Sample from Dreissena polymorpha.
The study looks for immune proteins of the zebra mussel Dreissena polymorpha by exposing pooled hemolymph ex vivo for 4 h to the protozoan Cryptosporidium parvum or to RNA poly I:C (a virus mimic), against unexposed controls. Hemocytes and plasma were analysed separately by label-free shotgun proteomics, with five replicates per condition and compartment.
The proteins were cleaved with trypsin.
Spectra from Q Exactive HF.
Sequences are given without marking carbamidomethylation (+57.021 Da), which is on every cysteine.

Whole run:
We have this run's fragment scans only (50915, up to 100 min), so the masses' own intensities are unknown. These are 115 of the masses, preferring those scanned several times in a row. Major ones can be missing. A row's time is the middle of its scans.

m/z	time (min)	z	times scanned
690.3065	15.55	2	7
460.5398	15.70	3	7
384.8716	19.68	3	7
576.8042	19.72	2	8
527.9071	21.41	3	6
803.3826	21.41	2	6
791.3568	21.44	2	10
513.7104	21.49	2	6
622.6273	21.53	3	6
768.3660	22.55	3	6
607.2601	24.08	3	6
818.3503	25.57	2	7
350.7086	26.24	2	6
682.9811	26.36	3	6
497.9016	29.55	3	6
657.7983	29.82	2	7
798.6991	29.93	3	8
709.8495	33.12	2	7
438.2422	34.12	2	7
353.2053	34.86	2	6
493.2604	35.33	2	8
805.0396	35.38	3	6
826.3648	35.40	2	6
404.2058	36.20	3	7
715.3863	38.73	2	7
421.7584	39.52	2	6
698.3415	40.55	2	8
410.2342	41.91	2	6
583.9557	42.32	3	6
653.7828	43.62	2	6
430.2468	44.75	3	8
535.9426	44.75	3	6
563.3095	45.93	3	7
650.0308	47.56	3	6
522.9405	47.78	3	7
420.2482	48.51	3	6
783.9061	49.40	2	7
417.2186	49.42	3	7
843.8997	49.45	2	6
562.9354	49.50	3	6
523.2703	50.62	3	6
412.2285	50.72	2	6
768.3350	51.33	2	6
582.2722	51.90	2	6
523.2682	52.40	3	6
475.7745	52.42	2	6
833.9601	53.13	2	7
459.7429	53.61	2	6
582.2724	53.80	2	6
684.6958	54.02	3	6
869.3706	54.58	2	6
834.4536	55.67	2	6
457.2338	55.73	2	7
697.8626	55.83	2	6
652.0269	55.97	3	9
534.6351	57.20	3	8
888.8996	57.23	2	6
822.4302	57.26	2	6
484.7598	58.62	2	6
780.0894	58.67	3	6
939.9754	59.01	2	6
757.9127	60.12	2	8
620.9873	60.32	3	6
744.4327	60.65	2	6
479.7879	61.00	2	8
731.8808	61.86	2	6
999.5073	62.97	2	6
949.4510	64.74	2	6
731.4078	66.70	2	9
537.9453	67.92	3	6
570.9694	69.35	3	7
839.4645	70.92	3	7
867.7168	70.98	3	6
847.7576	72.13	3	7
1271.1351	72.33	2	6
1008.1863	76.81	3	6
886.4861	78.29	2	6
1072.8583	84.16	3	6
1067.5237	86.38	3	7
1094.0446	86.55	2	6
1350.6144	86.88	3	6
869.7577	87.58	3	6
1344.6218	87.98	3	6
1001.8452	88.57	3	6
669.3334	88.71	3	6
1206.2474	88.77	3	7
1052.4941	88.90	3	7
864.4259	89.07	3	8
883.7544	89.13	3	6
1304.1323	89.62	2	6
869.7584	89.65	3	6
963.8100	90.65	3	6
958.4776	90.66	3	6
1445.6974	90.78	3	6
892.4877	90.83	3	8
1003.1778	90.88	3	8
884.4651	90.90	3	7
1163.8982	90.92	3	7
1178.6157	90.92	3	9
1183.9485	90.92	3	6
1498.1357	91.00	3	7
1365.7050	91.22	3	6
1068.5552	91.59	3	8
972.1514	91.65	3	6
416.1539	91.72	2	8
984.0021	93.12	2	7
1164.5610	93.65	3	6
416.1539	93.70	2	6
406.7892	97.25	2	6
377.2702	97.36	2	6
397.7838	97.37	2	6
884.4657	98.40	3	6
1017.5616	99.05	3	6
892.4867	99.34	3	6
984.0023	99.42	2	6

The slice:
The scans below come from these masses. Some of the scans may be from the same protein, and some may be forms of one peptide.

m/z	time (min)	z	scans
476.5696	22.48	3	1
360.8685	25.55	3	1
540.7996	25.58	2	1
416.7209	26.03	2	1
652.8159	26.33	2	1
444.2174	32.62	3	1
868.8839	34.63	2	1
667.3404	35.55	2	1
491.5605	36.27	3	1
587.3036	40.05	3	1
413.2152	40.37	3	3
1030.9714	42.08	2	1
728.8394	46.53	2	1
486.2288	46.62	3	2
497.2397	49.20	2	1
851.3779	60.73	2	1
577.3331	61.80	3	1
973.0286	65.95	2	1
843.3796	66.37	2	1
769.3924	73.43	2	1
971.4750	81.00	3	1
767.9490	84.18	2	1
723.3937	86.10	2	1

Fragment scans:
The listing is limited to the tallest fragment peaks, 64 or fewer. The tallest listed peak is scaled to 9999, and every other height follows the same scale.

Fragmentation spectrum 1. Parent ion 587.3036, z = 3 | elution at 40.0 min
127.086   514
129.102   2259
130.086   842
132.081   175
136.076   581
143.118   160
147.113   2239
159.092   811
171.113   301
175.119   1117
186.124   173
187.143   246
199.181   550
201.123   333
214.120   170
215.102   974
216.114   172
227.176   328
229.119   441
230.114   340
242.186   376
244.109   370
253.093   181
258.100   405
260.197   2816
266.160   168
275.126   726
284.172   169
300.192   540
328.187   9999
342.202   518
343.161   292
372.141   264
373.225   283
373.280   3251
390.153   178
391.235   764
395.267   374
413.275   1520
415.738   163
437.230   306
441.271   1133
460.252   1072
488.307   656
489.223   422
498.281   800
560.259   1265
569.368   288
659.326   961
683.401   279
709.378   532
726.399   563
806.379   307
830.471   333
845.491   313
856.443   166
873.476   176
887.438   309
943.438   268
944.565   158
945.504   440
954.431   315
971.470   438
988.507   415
Matched peaks: 175.119 (y1) | 498.281 (y4) | 726.399 (y6) | 873.476 (y7) | 988.507 (y8) | 275.126 (b2) | 390.153 (b3) | 489.223 (b4) | 560.259 (b5) | 659.326 (b6) | 887.438 (b8) | 709.378 (y6-NH3) | 856.443 (y7-NH3) | 971.470 (y8-NH3) | 372.141 (b3-H2O)
Best match: HHDVAVLDFGK(+43.01)SHVR
Match probability: 0.85
Protein: Peptidase S1 domain-containing protein (DPMN_149688, A0A9D4FGA7)

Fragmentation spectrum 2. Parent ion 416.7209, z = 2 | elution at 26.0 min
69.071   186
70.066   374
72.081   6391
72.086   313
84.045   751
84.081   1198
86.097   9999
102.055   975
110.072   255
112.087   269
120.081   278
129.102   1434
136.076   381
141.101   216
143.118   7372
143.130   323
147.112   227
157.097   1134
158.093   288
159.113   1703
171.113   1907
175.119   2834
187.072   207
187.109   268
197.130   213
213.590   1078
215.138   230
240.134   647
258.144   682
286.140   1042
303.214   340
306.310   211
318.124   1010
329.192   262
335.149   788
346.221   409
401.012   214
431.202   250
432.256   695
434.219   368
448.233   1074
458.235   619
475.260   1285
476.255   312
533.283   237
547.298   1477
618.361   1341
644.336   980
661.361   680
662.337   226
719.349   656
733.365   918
Matched peaks: 175.119 (y1) | 335.149 (y2) | 448.233 (y3) | 547.298 (y4) | 733.365 (y6) | 171.113 (b2) | 286.140 (b3) | 158.093 (y1-NH3) | 318.124 (y2-NH3) | 431.202 (y3-NH3) | 143.118 (a2) | 258.144 (a3) | 187.072 (int(AD)) | 72.081 (imm. V) | 86.097 (imm. L/I) | 112.087 (imm. R-NH3)
Best match: VADVLCR
Match probability: 0.99
Protein: Uncharacterized protein (DPMN_017101, A0A9D4S550)

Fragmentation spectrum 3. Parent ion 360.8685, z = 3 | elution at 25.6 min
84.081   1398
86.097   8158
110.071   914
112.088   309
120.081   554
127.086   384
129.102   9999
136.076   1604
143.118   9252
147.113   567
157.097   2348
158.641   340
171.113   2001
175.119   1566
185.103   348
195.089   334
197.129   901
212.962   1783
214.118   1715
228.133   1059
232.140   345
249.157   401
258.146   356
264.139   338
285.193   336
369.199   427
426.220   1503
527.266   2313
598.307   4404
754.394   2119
Matched peaks: 175.119 (y1) | 232.140 (y2) | 369.199 (y3) | 185.103 (y3^2) | 426.220 (y4) | 527.266 (y5) | 264.139 (y5^2) | 598.307 (y6) | 754.394 (y8) | 171.113 (b2) | 228.133 (b3) | 143.118 (a2) | 129.102 (int(GV-CO)) | 157.097 (int(GV)) | 195.089 (int(GH)) | 214.118 (int(GVG)) | 86.097 (imm. L/I) | 110.071 (imm. H) | 112.088 (imm. R-NH3)
Best match: GLGVGVATGHGR
Match probability: 0.99
Protein: Uncharacterized protein (DPMN_149287, A0A9D4FBF2)

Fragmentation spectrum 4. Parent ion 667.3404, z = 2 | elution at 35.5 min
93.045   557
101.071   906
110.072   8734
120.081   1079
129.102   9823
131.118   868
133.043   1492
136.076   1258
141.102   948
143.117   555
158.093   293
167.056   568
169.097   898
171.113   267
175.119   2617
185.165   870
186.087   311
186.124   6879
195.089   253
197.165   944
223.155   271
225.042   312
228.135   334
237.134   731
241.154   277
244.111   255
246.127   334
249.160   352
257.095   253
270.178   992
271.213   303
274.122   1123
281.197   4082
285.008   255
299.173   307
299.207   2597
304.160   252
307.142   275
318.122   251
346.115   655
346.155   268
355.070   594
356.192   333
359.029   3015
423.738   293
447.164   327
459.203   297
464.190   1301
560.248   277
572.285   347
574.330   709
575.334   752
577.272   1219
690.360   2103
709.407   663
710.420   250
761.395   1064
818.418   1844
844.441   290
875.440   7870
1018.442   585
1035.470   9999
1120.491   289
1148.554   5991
Matched peaks: 175.119 (y1) | 304.160 (y2) | 464.190 (y3) | 577.272 (y4) | 690.360 (y5) | 761.395 (y6) | 818.418 (y7) | 875.440 (y8) | 1035.470 (y9) | 1148.554 (y10) | 186.124 (b2) | 299.207 (b3) | 158.093 (y1-NH3) | 447.164 (y3-NH3) | 560.248 (y4-NH3) | 1018.442 (y9-NH3) | 169.097 (b2-NH3) | 281.197 (b3-H2O) | 271.213 (a3) | 186.087 (int(GGA)) | 246.127 (int(LC-CO)) | 274.122 (int(LC)) | 299.173 (int(GGAL)) | 346.115 (int(CGGA)) | 133.043 (imm. C(cam))
Best match: GKLCGGALLCER
Match probability: 0.99
Protein: Peptidase S1 domain-containing protein (DPMN_149688, A0A9D4FGA7)

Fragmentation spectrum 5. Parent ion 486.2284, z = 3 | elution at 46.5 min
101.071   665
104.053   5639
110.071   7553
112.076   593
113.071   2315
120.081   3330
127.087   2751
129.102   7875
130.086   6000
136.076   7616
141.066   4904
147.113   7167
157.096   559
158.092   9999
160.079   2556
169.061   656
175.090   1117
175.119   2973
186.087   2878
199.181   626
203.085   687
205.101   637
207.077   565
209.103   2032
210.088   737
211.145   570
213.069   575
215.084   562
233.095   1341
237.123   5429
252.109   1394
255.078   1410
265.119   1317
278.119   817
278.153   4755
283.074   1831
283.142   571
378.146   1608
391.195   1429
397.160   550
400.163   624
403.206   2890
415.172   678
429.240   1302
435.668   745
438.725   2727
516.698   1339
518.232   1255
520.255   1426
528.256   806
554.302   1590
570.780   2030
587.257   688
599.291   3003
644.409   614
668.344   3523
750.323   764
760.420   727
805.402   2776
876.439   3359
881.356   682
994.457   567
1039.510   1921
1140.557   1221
Matched peaks: 147.113 (y1) | 278.153 (y2) | 554.302 (y4) | 668.344 (y5) | 805.402 (y6) | 403.206 (y6^2) | 876.439 (y7) | 438.725 (y7^2) | 1039.510 (y8) | 520.255 (y8^2) | 1140.557 (y9) | 570.780 (y9^2) | 186.087 (b2) | 129.102 (y1-H2O) | 130.086 (y1-NH3) | 169.061 (b2-NH3) | 400.163 (b4-H2O) | 158.092 (a2) | 175.090 (int(AM-CO)) | 203.085 (int(AM)) | 205.101 (int(MT-CO)) | 209.103 (int(AH)) | 215.084 (int(MT-H2O)) | 233.095 (int(MT)) | 237.123 (int(TY-CO)) | 252.109 (int(HN)) | 265.119 (int(TY)) | 391.195 (int(NYL)) | 415.172 (int(HNY)) | 528.256 (int(HNYL)) | 104.053 (imm. M) | 110.071 (imm. H) | 136.076 (imm. Y)
Best match: NAMTYAHNYLMK
Match probability: 0.99
Protein: Actin-modulator (DPMN_121119, A0A9D4GPX7)

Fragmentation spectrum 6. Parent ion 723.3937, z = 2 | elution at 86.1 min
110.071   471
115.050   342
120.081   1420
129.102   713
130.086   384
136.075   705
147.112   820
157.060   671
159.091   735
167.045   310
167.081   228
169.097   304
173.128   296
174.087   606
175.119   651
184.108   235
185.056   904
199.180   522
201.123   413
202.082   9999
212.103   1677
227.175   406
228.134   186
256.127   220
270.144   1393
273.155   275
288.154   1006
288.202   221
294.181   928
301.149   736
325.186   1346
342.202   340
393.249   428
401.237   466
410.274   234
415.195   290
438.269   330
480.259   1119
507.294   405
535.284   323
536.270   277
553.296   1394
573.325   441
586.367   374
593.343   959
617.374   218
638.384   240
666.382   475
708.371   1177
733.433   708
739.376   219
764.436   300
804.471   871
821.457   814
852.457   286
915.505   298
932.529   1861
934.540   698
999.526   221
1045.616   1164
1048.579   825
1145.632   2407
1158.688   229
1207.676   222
Matched peaks: 147.112 (y1) | 294.181 (y2) | 480.259 (y3) | 593.343 (y4) | 708.371 (y5) | 821.457 (y6) | 934.540 (y7) | 1048.579 (y8) | 1145.632 (y9) | 573.325 (y9^2) | 202.082 (b2) | 301.149 (b3) | 129.102 (y1-H2O) | 130.086 (y1-NH3) | 185.056 (b2-NH3) | 174.087 (a2) | 273.155 (a3) | 184.108 (int(PN-CO)) | 199.180 (int(LI-CO)) | 212.103 (int(PN)) | 227.175 (int(LI)) | 228.134 (int(NL)) | 325.186 (int(PNL)) | 342.202 (int(LID)) | 415.195 (int(DIW)) | 438.269 (int(PNLI)) | 553.296 (int(PNLID)) | 666.382 (int(PNLIDI)) | 120.081 (imm. F) | 159.091 (imm. W)
Best match: SNVPNLIDIWFK
Match probability: 0.99
Protein: Uncharacterized protein (DPMN_149287, A0A9D4FBF2)

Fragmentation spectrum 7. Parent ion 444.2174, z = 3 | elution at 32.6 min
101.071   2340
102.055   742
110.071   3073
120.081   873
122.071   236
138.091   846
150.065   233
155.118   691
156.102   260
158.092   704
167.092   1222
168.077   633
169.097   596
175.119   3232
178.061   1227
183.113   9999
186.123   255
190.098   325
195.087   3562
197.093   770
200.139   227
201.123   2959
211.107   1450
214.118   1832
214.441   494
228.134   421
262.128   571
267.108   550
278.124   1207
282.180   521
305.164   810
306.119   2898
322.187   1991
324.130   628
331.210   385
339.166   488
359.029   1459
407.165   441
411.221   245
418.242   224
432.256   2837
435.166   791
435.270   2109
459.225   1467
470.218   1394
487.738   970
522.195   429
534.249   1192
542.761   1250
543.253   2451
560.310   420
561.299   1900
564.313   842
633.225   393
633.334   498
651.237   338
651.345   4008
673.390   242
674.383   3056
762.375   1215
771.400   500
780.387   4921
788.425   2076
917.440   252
Matched peaks: 175.119 (y1) | 322.187 (y2) | 435.270 (y3) | 564.313 (y4) | 651.345 (y5) | 780.387 (y6) | 917.440 (y7) | 459.225 (y7^2) | 487.738 (y8^2) | 158.092 (y1-NH3) | 418.242 (y3-NH3) | 633.334 (y5-H2O) | 762.375 (y6-H2O) | 542.761 (y9-H2O^2) | 543.253 (y9-NH3^2) | 211.107 (b2-H2O) | 339.166 (b3-H2O) | 102.055 (a1) | 201.123 (a2) | 167.092 (int(GH-CO)) | 195.087 (int(GH)) | 200.139 (int(VQ-CO)) | 228.134 (int(VQ)) | 267.108 (int(HE)) | 306.119 (int(GHE-H2O)) | 324.130 (int(GHE)) | 101.071 (imm. Q) | 110.071 (imm. H) | 120.081 (imm. F)
Best match: EVQGHESELFR
Match probability: 0.99
Protein: Actin-modulator (DPMN_121119, A0A9D4GPX7)
Likely co-fragmented peptide: VNLETGVR, 2+, precursor 444.25. Ions: 214.118 (b2) | 331.210 (y3) | 432.256 (y4) | 561.299 (y5) | 674.383 (y6) | 788.425 (y7)

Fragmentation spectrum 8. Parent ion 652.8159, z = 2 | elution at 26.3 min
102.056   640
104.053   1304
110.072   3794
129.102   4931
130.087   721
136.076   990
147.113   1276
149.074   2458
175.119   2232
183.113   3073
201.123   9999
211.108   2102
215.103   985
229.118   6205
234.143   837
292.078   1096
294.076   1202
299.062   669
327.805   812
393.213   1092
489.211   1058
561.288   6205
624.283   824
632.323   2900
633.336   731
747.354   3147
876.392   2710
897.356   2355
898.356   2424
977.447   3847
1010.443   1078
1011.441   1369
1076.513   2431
Matched peaks: 147.113 (y1) | 234.143 (y2) | 561.288 (y5) | 632.323 (y6) | 747.354 (y7) | 876.392 (y8) | 977.447 (y9) | 1076.513 (y10) | 229.118 (b2) | 129.102 (y1-H2O) | 130.087 (y1-NH3) | 211.108 (b2-H2O) | 102.056 (a1) | 201.123 (a2)
Best match: EVVTEDAPTESK
Match probability: 0.99
Protein: ubiquitinyl hydrolase 1 (DPMN_125927, A0A9D4GZ72)

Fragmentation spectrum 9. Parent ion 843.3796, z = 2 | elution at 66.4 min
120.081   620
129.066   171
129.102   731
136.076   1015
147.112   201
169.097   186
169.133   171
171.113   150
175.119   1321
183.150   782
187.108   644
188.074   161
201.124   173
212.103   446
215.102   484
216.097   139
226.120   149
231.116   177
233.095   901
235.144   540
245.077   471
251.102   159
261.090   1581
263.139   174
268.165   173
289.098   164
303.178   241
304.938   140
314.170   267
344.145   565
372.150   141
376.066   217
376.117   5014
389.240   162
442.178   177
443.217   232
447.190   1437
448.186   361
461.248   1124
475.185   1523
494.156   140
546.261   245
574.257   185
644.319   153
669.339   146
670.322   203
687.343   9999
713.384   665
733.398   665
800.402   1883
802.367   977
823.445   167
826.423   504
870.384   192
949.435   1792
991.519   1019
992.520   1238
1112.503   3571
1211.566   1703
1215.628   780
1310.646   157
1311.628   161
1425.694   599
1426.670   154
Matched peaks: 175.119 (y1) | 303.178 (y3) | 461.248 (y5) | 687.343 (y7) | 802.367 (y8) | 949.435 (y9) | 1112.503 (y10) | 1211.566 (y11) | 1310.646 (y12) | 261.090 (b2) | 376.117 (b3) | 475.185 (b4) | 574.257 (b5) | 669.339 (y7-H2O) | 670.322 (y7-NH3) | 233.095 (a2) | 447.190 (a4) | 546.261 (a5) | 129.066 (int(AG)) | 187.108 (int(DV-CO)) | 215.102 (int(DV)) | 235.144 (int(VY-CO)) | 245.077 (int(ED)) | 263.139 (int(VY)) | 314.170 (int(DVV)) | 344.145 (int(EDV)) | 443.217 (int(EDVV)) | 120.081 (imm. F) | 136.076 (imm. Y)
Best match: MEDVVYFDPEGTAGR
Match probability: 0.99
Protein: Uncharacterized protein (DPMN_120487, A0A9D4GJW0)

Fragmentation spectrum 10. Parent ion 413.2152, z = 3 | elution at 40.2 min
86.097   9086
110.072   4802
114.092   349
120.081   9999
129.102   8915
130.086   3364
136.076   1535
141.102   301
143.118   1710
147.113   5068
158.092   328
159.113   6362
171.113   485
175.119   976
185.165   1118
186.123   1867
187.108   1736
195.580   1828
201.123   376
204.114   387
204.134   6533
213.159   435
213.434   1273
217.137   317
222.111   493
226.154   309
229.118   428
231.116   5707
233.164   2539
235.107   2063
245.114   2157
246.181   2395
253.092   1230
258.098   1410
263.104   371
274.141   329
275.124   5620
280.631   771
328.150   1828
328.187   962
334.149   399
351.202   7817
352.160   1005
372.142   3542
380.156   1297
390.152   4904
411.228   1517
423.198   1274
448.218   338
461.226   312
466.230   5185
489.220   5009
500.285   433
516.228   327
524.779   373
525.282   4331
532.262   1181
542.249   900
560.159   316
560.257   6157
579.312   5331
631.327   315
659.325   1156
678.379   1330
Compared with scan 1, this peptide measures about 522.27 Da lighter. The peaks in common include that scan's b2, b3, b4, b5 and b6. Shifted by that mass: that scan's y6 to 204.134 (y2 here), y7 to 351.202 (y3 here).
Matched peaks: 147.113 (y1) | 204.134 (y2) | 351.202 (y3) | 466.230 (y4) | 579.312 (y5) | 678.379 (y6) | 275.124 (b2) | 390.152 (b3) | 195.580 (b3^2) | 489.220 (b4) | 245.114 (b4^2) | 560.257 (b5) | 280.631 (b5^2) | 659.325 (b6) | 129.102 (y1-H2O) | 130.086 (y1-NH3) | 186.123 (y2-H2O) | 187.108 (y2-NH3) | 448.218 (y4-H2O) | 372.142 (b3-H2O) | 542.249 (b5-H2O) | 461.226 (a4) | 532.262 (a5) | 631.327 (a6) | 143.118 (int(VA-CO)) | 171.113 (int(VA)) | 185.165 (int(VL-CO)) | 201.123 (int(LD-CO)) | 213.159 (int(VL)) | 229.118 (int(LD)) | 235.107 (int(DF-CO)) | 253.092 (int(HD)) | 263.104 (int(DF)) | 328.187 (int(VLD)) | 352.160 (int(HDV)) | 423.198 (int(HDVA)) | 86.097 (imm. L/I) | 110.072 (imm. H) | 120.081 (imm. F)
Best match: HHDVAVLDFGK
Match probability: 0.99
Protein: Peptidase S1 domain-containing protein (DPMN_149688, A0A9D4FGA7)

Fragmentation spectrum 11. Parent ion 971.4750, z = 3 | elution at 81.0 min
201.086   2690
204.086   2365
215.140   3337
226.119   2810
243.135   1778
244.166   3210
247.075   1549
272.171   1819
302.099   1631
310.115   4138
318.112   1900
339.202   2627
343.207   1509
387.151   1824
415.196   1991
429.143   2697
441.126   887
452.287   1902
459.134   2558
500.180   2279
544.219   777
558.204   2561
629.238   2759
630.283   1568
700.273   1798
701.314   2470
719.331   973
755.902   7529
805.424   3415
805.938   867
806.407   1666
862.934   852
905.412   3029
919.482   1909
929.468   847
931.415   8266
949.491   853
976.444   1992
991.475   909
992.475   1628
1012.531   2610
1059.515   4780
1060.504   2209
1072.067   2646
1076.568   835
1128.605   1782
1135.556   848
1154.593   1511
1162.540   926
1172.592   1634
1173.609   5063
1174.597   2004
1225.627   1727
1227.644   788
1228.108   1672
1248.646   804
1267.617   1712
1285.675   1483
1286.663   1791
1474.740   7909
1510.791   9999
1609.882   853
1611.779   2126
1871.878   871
Matched peaks: 1135.556 (y10) | 1248.646 (y11) | 1474.740 (y13) | 1611.779 (y14) | 806.407 (y14^2) | 310.115 (b3) | 544.219 (b5) | 1162.540 (b10) | 1060.504 (b18^2)
Best match: DGHFSMFLNLHHPEITGWMESVLGR picked at isotope +2
Match probability: 0.85
Protein: Peptidase S1 domain-containing protein (DPMN_149688, A0A9D4FGA7)

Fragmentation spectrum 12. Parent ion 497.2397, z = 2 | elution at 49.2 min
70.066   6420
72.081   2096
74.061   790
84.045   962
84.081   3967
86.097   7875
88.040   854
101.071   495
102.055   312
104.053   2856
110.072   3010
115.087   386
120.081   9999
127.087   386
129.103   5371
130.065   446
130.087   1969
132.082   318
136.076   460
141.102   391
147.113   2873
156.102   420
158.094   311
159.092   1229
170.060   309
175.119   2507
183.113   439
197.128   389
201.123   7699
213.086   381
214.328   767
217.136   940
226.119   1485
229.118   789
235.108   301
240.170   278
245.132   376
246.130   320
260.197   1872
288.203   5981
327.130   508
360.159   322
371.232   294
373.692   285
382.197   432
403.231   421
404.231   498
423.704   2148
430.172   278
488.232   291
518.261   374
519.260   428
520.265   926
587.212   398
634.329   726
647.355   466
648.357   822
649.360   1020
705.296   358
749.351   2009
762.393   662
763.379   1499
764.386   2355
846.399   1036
Matched peaks: 147.113 (y1) | 260.197 (y2) | 634.329 (y5) | 749.351 (y6) | 846.399 (y7) | 423.704 (y7^2) | 245.132 (b2) | 360.159 (b3) | 129.103 (y1-H2O) | 130.087 (y1-NH3) | 371.232 (y3-H2O) | 217.136 (a2) | 488.232 (prec-H2O^2) | 213.086 (int(PD)) | 327.130 (int(PDN)) | 587.212 (int(PDNME)) | 70.066 (imm. P) | 84.045 (imm. E-H2O) | 84.081 (imm. K-NH3) | 86.097 (imm. L/I) | 88.040 (imm. D) | 102.055 (imm. E) | 104.053 (imm. M) | 120.081 (imm. F)
Best match: FPDNMELK
Match probability: 0.60
Protein: Uncharacterized protein (DPMN_149287, A0A9D4FBF2), if the peptide is right

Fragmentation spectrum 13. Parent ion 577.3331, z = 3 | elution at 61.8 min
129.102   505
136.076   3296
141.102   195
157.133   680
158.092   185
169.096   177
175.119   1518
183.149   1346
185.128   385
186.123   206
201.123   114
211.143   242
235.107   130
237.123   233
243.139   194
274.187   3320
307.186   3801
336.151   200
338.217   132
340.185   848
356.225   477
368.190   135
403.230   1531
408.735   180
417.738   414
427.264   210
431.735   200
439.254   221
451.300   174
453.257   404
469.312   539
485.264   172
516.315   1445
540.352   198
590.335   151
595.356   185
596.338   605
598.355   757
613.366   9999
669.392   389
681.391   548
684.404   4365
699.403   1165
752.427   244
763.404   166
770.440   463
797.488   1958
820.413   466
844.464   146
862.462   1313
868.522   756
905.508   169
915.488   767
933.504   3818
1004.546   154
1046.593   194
Matched peaks: 175.119 (y1) | 274.187 (y2) | 403.230 (y3) | 516.315 (y4) | 613.366 (y5) | 307.186 (y5^2) | 684.404 (y6) | 797.488 (y7) | 868.522 (y8) | 356.225 (b4) | 469.312 (b5) | 598.355 (b6) | 699.403 (b7) | 862.462 (b8) | 431.735 (b8^2) | 933.504 (b9) | 1046.593 (b10) | 158.092 (y1-NH3) | 595.356 (y5-H2O) | 596.338 (y5-NH3) | 338.217 (b4-H2O) | 451.300 (b5-H2O) | 681.391 (b7-H2O) | 915.488 (b9-H2O) | 905.508 (a9) | 141.102 (int(AP-CO)) | 157.133 (int(AI-CO)) | 169.096 (int(AP)) | 183.149 (int(PI-CO)) | 185.128 (int(AI)) | 186.123 (int(GK)) | 211.143 (int(PI)) | 235.107 (int(YA)) | 340.185 (int(PIE)) | 439.254 (int(PIEV)) | 136.076 (imm. Y)
Best match: LGGKLETYAIAPIEVR
Match probability: 0.75

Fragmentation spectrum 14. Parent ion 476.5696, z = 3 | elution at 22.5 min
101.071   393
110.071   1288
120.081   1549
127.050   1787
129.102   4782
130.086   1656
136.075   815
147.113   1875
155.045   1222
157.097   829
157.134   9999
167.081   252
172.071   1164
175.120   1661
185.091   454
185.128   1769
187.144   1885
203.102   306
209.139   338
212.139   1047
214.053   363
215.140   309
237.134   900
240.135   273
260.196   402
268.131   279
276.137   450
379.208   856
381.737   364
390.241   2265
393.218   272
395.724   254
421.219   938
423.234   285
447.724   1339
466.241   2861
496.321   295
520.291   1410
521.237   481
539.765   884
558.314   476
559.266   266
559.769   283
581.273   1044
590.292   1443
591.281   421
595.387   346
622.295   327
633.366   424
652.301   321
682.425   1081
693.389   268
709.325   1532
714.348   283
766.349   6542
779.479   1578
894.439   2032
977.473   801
Matched peaks: 175.120 (y1) | 379.208 (y3) | 466.241 (y4) | 581.273 (y5) | 652.301 (y6) | 709.325 (y7) | 766.349 (y8) | 894.439 (y9) | 447.724 (y9^2) | 521.237 (y10^2) | 622.295 (y12^2) | 185.128 (b2) | 977.473 (y10-CH4SO) | 590.292 (y12-CH4SO^2) | 157.134 (a2) | 714.348 (prec^2) | 185.091 (int(TT-H2O)) | 187.144 (int(IT-CO)) | 203.102 (int(TT)) | 215.140 (int(IT)) | 276.137 (int(M(+15.99)K)) | 120.081 (imm. F)
Best match: AITTM(+15.99)KGGADSGFR
Match probability: 0.99
Protein: Actin-modulator (DPMN_121119, A0A9D4GPX7)

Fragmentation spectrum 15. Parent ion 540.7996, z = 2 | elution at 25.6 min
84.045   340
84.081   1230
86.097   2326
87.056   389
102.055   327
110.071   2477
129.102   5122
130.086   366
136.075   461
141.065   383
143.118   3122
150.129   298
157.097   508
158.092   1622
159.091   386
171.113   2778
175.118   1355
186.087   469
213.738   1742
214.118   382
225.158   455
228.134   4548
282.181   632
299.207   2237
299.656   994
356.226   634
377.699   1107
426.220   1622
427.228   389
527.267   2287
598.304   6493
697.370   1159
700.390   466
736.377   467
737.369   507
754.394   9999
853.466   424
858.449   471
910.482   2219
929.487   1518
The same neutral mass as scan 3, in a different charge state and at about the same time. Recurring here: scan 3's b2, b3, y1, y4, y5, y6 and y8.
Matched peaks: 175.118 (y1) | 426.220 (y4) | 527.267 (y5) | 598.304 (y6) | 299.656 (y6^2) | 697.370 (y7) | 754.394 (y8) | 377.699 (y8^2) | 853.466 (y9) | 910.482 (y10) | 171.113 (b2) | 228.134 (b3) | 158.092 (y1-NH3) | 736.377 (y8-H2O) | 737.369 (y8-NH3) | 143.118 (a2) | 129.102 (int(GV-CO)) | 157.097 (int(GV)) | 214.118 (int(GVG)) | 86.097 (imm. L/I) | 110.071 (imm. H)
Best match: GLGVGVATGHGR
Match probability: 0.99
Protein: Uncharacterized protein (DPMN_149287, A0A9D4FBF2)

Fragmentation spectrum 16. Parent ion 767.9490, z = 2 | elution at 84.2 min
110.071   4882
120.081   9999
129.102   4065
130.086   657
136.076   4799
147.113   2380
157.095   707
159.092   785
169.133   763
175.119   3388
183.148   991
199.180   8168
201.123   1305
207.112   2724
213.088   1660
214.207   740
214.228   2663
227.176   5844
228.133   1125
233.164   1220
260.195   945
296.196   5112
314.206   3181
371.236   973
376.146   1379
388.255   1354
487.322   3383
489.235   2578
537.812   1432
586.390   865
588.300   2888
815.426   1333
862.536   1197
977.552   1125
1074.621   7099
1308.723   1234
Matched peaks: 147.113 (y1) | 260.195 (y2) | 388.255 (y3) | 487.322 (y4) | 586.390 (y5) | 862.536 (y7) | 977.552 (y8) | 1074.621 (y9) | 537.812 (y9^2) | 1308.723 (y11) | 227.176 (b2) | 314.206 (b3) | 129.102 (y1-H2O) | 130.086 (y1-NH3) | 296.196 (b3-H2O) | 199.180 (a2) | 201.123 (int(LS)) | 213.088 (int(PD)) | 228.133 (int(VQ)) | 376.146 (int(PDY)) | 489.235 (int(PDYL)) | 588.300 (int(PDYLV)) | 120.081 (imm. F) | 136.076 (imm. Y)
Best match: LLSFPDYLVVQLK
Match probability: 0.99
Protein: ubiquitinyl hydrolase 1 (DPMN_125927, A0A9D4GZ72)

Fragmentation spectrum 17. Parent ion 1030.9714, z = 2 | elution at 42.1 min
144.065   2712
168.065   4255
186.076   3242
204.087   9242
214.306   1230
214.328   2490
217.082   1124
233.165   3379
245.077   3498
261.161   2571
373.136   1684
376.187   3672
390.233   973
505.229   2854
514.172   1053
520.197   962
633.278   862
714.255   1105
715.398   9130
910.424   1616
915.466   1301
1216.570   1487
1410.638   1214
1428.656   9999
Matched peaks: 390.233 (y3) | 715.398 (y6) | 915.466 (y8) | 1216.570 (y11) | 1428.656 (y13) | 261.161 (b2) | 376.187 (b3) | 505.229 (b4) | 633.278 (b5) | 1410.638 (y13-H2O) | 233.165 (a2) | 217.082 (int(DE-CO)) | 245.077 (int(DE)) | 373.136 (int(DEQ))
Best match: FLDEQPDADDAEPEVKDK
Match probability: 0.90
Protein: Actin-modulator (DPMN_121119, A0A9D4GPX7)

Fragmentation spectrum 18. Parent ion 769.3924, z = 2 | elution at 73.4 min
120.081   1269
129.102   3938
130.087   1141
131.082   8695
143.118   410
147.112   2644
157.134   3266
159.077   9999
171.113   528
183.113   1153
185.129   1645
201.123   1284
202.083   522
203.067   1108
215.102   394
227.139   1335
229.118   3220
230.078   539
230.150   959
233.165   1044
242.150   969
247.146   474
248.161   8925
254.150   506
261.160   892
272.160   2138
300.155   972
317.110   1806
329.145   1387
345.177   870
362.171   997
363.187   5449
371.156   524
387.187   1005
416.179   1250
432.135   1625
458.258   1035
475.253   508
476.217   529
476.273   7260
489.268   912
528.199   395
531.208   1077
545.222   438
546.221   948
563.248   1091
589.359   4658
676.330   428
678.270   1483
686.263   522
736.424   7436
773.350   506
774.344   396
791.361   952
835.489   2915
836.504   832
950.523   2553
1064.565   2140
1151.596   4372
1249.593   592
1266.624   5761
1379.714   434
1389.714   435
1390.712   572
Matched peaks: 147.112 (y1) | 248.161 (y2) | 363.187 (y3) | 476.273 (y4) | 589.359 (y5) | 736.424 (y6) | 835.489 (y7) | 950.523 (y8) | 1064.565 (y9) | 1151.596 (y10) | 1266.624 (y11) | 1379.714 (y12) | 159.077 (b2) | 272.160 (b3) | 387.187 (b4) | 129.102 (y1-H2O) | 130.087 (y1-NH3) | 230.150 (y2-H2O) | 345.177 (y3-H2O) | 458.258 (y4-H2O) | 1249.593 (y11-NH3) | 254.150 (b3-H2O) | 686.263 (b7-NH3) | 131.082 (a2) | 157.134 (int(AL-CO)) | 185.129 (int(AL)) | 201.123 (int(LD-CO)) | 202.083 (int(SN)) | 203.067 (int(DS)) | 215.102 (int(DV)) | 229.118 (int(LD)) | 230.078 (int(ND)) | 233.165 (int(FI-CO)) | 247.146 (int(VF)) | 261.160 (int(FI)) | 300.155 (int(ALD)) | 317.110 (int(DSN)) | 329.145 (int(NDV)) | 362.171 (int(DVF)) | 416.179 (int(SNDV)) | 432.135 (int(DSND)) | 475.253 (int(DVFI)) | 476.217 (int(NDVF)) | 489.268 (int(FILD)) | 120.081 (imm. F)
Best match: SALDSNDVFILDTK
Match probability: 0.99
Protein: Actin-modulator (DPMN_121119, A0A9D4GPX7)

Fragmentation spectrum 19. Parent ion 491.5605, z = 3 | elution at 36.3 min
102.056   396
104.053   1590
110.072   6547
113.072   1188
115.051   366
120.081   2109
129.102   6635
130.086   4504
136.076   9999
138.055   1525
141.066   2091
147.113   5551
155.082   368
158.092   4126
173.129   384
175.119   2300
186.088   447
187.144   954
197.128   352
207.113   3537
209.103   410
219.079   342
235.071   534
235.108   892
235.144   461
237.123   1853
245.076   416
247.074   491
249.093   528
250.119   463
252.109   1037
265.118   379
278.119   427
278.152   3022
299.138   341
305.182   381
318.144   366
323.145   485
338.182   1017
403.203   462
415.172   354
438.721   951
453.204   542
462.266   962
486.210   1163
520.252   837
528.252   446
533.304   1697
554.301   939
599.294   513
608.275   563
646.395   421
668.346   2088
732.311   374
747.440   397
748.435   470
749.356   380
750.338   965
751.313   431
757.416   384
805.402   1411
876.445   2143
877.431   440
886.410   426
Relative to scan 5, the neutral mass is about 16.00 Da heavier. The peaks in common include scan 5's y2, y4, y5, y6, y6^2, y7, y7^2 and y8^2.
Matched peaks: 147.113 (y1) | 278.152 (y2) | 554.301 (y4) | 668.346 (y5) | 805.402 (y6) | 403.203 (y6^2) | 876.445 (y7) | 438.721 (y7^2) | 520.252 (y8^2) | 186.088 (b2) | 129.102 (y1-H2O) | 130.086 (y1-NH3) | 158.092 (a2) | 207.113 (int(YA-CO)) | 209.103 (int(AH)) | 219.079 (int(AM(+15.99))) | 235.108 (int(YA)) | 237.123 (int(TY-CO)) | 252.109 (int(HN)) | 265.118 (int(TY)) | 323.145 (int(AHN)) | 415.172 (int(HNY)) | 486.210 (int(YAHN)) | 528.252 (int(HNYL)) | 104.053 (imm. M) | 110.072 (imm. H) | 136.076 (imm. Y)
Best match: NAM(+15.99)TYAHNYLMK
Match probability: 0.99
Protein: Actin-modulator (DPMN_121119, A0A9D4GPX7)

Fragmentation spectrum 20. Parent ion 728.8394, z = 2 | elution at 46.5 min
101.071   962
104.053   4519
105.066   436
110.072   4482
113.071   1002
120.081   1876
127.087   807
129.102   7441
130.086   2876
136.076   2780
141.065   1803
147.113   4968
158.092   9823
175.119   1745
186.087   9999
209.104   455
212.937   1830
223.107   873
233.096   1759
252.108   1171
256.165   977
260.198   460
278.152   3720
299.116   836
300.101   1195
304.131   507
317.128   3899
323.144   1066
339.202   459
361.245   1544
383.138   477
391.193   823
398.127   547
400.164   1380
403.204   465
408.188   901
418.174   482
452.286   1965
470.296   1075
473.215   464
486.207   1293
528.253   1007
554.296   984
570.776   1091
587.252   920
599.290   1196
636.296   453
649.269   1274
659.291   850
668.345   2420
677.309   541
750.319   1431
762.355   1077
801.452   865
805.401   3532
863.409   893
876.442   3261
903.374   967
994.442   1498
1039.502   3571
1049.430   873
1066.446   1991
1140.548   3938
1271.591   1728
The same neutral mass as scan 5, at another charge and at about the same time. Recurring here: that scan's y4, y5, y6, y6^2, y7, y8, y9 and y9^2.
Matched peaks: 147.113 (y1) | 278.152 (y2) | 554.296 (y4) | 668.345 (y5) | 805.401 (y6) | 403.204 (y6^2) | 876.442 (y7) | 1039.502 (y8) | 1140.548 (y9) | 570.776 (y9^2) | 1271.591 (y10) | 636.296 (y10^2) | 186.087 (b2) | 317.128 (b3) | 418.174 (b4) | 903.374 (b8) | 1066.446 (b9) | 129.102 (y1-H2O) | 130.086 (y1-NH3) | 299.116 (b3-H2O) | 300.101 (b3-NH3) | 400.164 (b4-H2O) | 1049.430 (b9-NH3) | 158.092 (a2) | 209.104 (int(AH)) | 233.096 (int(MT)) | 252.108 (int(HN)) | 304.131 (int(AMT)) | 323.144 (int(AHN)) | 473.215 (int(TYAH)) | 486.207 (int(YAHN)) | 528.253 (int(HNYL)) | 104.053 (imm. M) | 110.072 (imm. H) | 136.076 (imm. Y)
Best match: NAMTYAHNYLMK
Match probability: 0.99
Protein: Actin-modulator (DPMN_121119, A0A9D4GPX7)

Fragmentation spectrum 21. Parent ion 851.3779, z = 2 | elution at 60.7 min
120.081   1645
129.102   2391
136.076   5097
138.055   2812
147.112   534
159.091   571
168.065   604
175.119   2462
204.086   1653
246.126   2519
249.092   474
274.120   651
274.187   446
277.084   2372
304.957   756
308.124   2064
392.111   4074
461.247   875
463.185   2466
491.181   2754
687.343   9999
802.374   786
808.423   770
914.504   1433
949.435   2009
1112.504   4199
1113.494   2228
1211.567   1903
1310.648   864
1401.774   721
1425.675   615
Against scan 9, this peptide measures about 16.00 Da heavier. Shared peaks include scan 9's y1, y5, y7, y8, y9, y10, y11 and y12. Moved by the same mass: scan 9's b2 to 277.084, b3 to 392.111, b4 to 491.181.
Matched peaks: 175.119 (y1) | 461.247 (y5) | 687.343 (y7) | 802.374 (y8) | 949.435 (y9) | 1112.504 (y10) | 1211.567 (y11) | 1310.648 (y12) | 1425.675 (y13) | 277.084 (b2) | 392.111 (b3) | 491.181 (b4) | 249.092 (a2) | 463.185 (a4) | 120.081 (imm. F) | 136.076 (imm. Y)
Best match: M(+15.99)EDVVYFDPEGTAGR
Match probability: 0.99
Protein: Uncharacterized protein (DPMN_120487, A0A9D4GJW0)

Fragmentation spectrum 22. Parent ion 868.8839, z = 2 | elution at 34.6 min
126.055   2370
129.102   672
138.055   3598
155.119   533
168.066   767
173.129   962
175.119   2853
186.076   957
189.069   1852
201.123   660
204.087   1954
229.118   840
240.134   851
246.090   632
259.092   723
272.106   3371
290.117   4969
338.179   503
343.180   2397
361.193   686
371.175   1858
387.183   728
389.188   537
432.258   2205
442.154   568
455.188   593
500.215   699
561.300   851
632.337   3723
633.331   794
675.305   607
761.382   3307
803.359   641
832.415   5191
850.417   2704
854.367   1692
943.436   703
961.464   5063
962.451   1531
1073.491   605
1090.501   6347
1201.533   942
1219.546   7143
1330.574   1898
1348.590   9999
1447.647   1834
Matched peaks: 175.119 (y1) | 432.258 (y3) | 561.300 (y4) | 632.337 (y5) | 761.382 (y6) | 832.415 (y7) | 961.464 (y8) | 1090.501 (y9) | 1219.546 (y10) | 1348.590 (y11) | 1447.647 (y12) | 803.359 (y14^2) | 189.069 (b2) | 290.117 (b3) | 389.188 (b4) | 1201.533 (y10-H2O) | 1330.574 (y11-H2O) | 272.106 (b3-H2O) | 371.175 (b4-H2O) | 500.215 (b5-H2O) | 361.193 (a4) | 173.129 (int(TV-CO)) | 201.123 (int(TV)) | 229.118 (int(VE)) | 259.092 (int(EE))
Best match: MGTVEEEEAEAEKER
Match probability: 0.99
Protein: Peptidase S1 domain-containing protein (DPMN_149688, A0A9D4FGA7)

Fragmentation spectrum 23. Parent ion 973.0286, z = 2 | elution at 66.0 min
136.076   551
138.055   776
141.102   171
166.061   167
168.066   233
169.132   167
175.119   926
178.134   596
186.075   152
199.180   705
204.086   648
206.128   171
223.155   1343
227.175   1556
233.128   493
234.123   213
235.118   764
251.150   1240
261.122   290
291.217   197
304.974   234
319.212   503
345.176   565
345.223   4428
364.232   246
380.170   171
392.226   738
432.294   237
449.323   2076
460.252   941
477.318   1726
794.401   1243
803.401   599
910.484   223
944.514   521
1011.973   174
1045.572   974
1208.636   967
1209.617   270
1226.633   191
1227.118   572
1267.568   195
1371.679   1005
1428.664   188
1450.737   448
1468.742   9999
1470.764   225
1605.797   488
Matched peaks: 175.119 (y1) | 345.223 (y3) | 460.252 (y4) | 944.514 (y9) | 1045.572 (y10) | 1208.636 (y11) | 1371.679 (y12) | 1468.742 (y13) | 1605.797 (y14) | 803.401 (y14^2) | 227.175 (b2) | 477.318 (b4) | 1450.737 (y13-H2O) | 794.401 (y14-H2O^2) | 199.180 (a2) | 449.323 (a4) | 223.155 (int(LH-CO)) | 233.128 (int(PY-CO)) | 235.118 (int(HP)) | 251.150 (int(LH)) | 261.122 (int(PY)) | 364.232 (int(ILH)) | 136.076 (imm. Y)
Best match: IILHPYYTGLSNIN(+0.98)GIR
Match probability: 0.99
Protein: Peptidase S1 domain-containing protein (DPMN_149688, A0A9D4FGA7)

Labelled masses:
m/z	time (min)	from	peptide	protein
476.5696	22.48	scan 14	AITTM(+15.99)KGGADSGFR	Actin-modulator (A0A9D4GPX7)
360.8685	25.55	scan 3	GLGVGVATGHGR	Uncharacterized protein (A0A9D4FBF2)
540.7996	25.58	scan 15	GLGVGVATGHGR	Uncharacterized protein (A0A9D4FBF2)
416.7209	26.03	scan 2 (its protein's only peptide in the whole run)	VADVLCR	Uncharacterized protein (A0A9D4S550) (rests on one peptide)
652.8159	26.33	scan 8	EVVTEDAPTESK	ubiquitinyl hydrolase 1 (A0A9D4GZ72)
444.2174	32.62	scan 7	EVQGHESELFR	Actin-modulator (A0A9D4GPX7)
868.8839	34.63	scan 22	MGTVEEEEAEAEKER	Peptidase S1 domain-containing protein (A0A9D4FGA7)
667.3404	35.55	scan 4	GKLCGGALLCER	Peptidase S1 domain-containing protein (A0A9D4FGA7)
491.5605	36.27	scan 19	NAM(+15.99)TYAHNYLMK	Actin-modulator (A0A9D4GPX7)
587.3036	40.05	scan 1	HHDVAVLDFGK(+43.01)SHVR	Peptidase S1 domain-containing protein (A0A9D4FGA7)
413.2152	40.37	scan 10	HHDVAVLDFGK	Peptidase S1 domain-containing protein (A0A9D4FGA7)
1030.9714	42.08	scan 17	FLDEQPDADDAEPEVKDK	Actin-modulator (A0A9D4GPX7)
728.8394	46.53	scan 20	NAMTYAHNYLMK	Actin-modulator (A0A9D4GPX7)
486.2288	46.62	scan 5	NAMTYAHNYLMK	Actin-modulator (A0A9D4GPX7)
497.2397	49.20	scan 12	FPDNMELK (uncertain)	Uncharacterized protein (A0A9D4FBF2), if the peptide is right
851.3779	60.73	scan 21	M(+15.99)EDVVYFDPEGTAGR	Uncharacterized protein (A0A9D4GJW0)
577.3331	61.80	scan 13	LGGKLETYAIAPIEVR (uncertain)	-
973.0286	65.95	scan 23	IILHPYYTGLSNIN(+0.98)GIR	Peptidase S1 domain-containing protein (A0A9D4FGA7)
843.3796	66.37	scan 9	MEDVVYFDPEGTAGR	Uncharacterized protein (A0A9D4GJW0)
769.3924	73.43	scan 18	SALDSNDVFILDTK	Actin-modulator (A0A9D4GPX7)
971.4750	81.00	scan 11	DGHFSMFLNLHHPEITGWMESVLGR picked at isotope +2	Peptidase S1 domain-containing protein (A0A9D4FGA7)
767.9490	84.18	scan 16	LLSFPDYLVVQLK	ubiquitinyl hydrolase 1 (A0A9D4GZ72)
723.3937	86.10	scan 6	SNVPNLIDIWFK	Uncharacterized protein (A0A9D4FBF2)

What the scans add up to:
- Scans 1, 4, 10, 11, 22 and 23: 6 peptides of Peptidase S1 domain-containing protein (DPMN_149688, A0A9D4FGA7). These scans cover residues 197-208, 269-300, 430-454 and 458-472 of its 513 residues.
- Scans 3, 6 and 15: 2 peptides of Uncharacterized protein (DPMN_149287, A0A9D4FBF2). These scans cover residues 67-78 and 92-103 of its 179 residues. Scan 12 may belong here too.
- Scans 5, 7, 14, 17, 18, 19 and 20: 5 peptides of Actin-modulator (DPMN_121119, A0A9D4GPX7). These scans cover residues 128-138, 143-156, 253-270, 298-311 and 329-340 of its 366 residues.
- Scans 8 and 16: 2 peptides of ubiquitinyl hydrolase 1 (DPMN_125927, A0A9D4GZ72). These scans cover residues 194-205 and 667-679 of its 780 residues.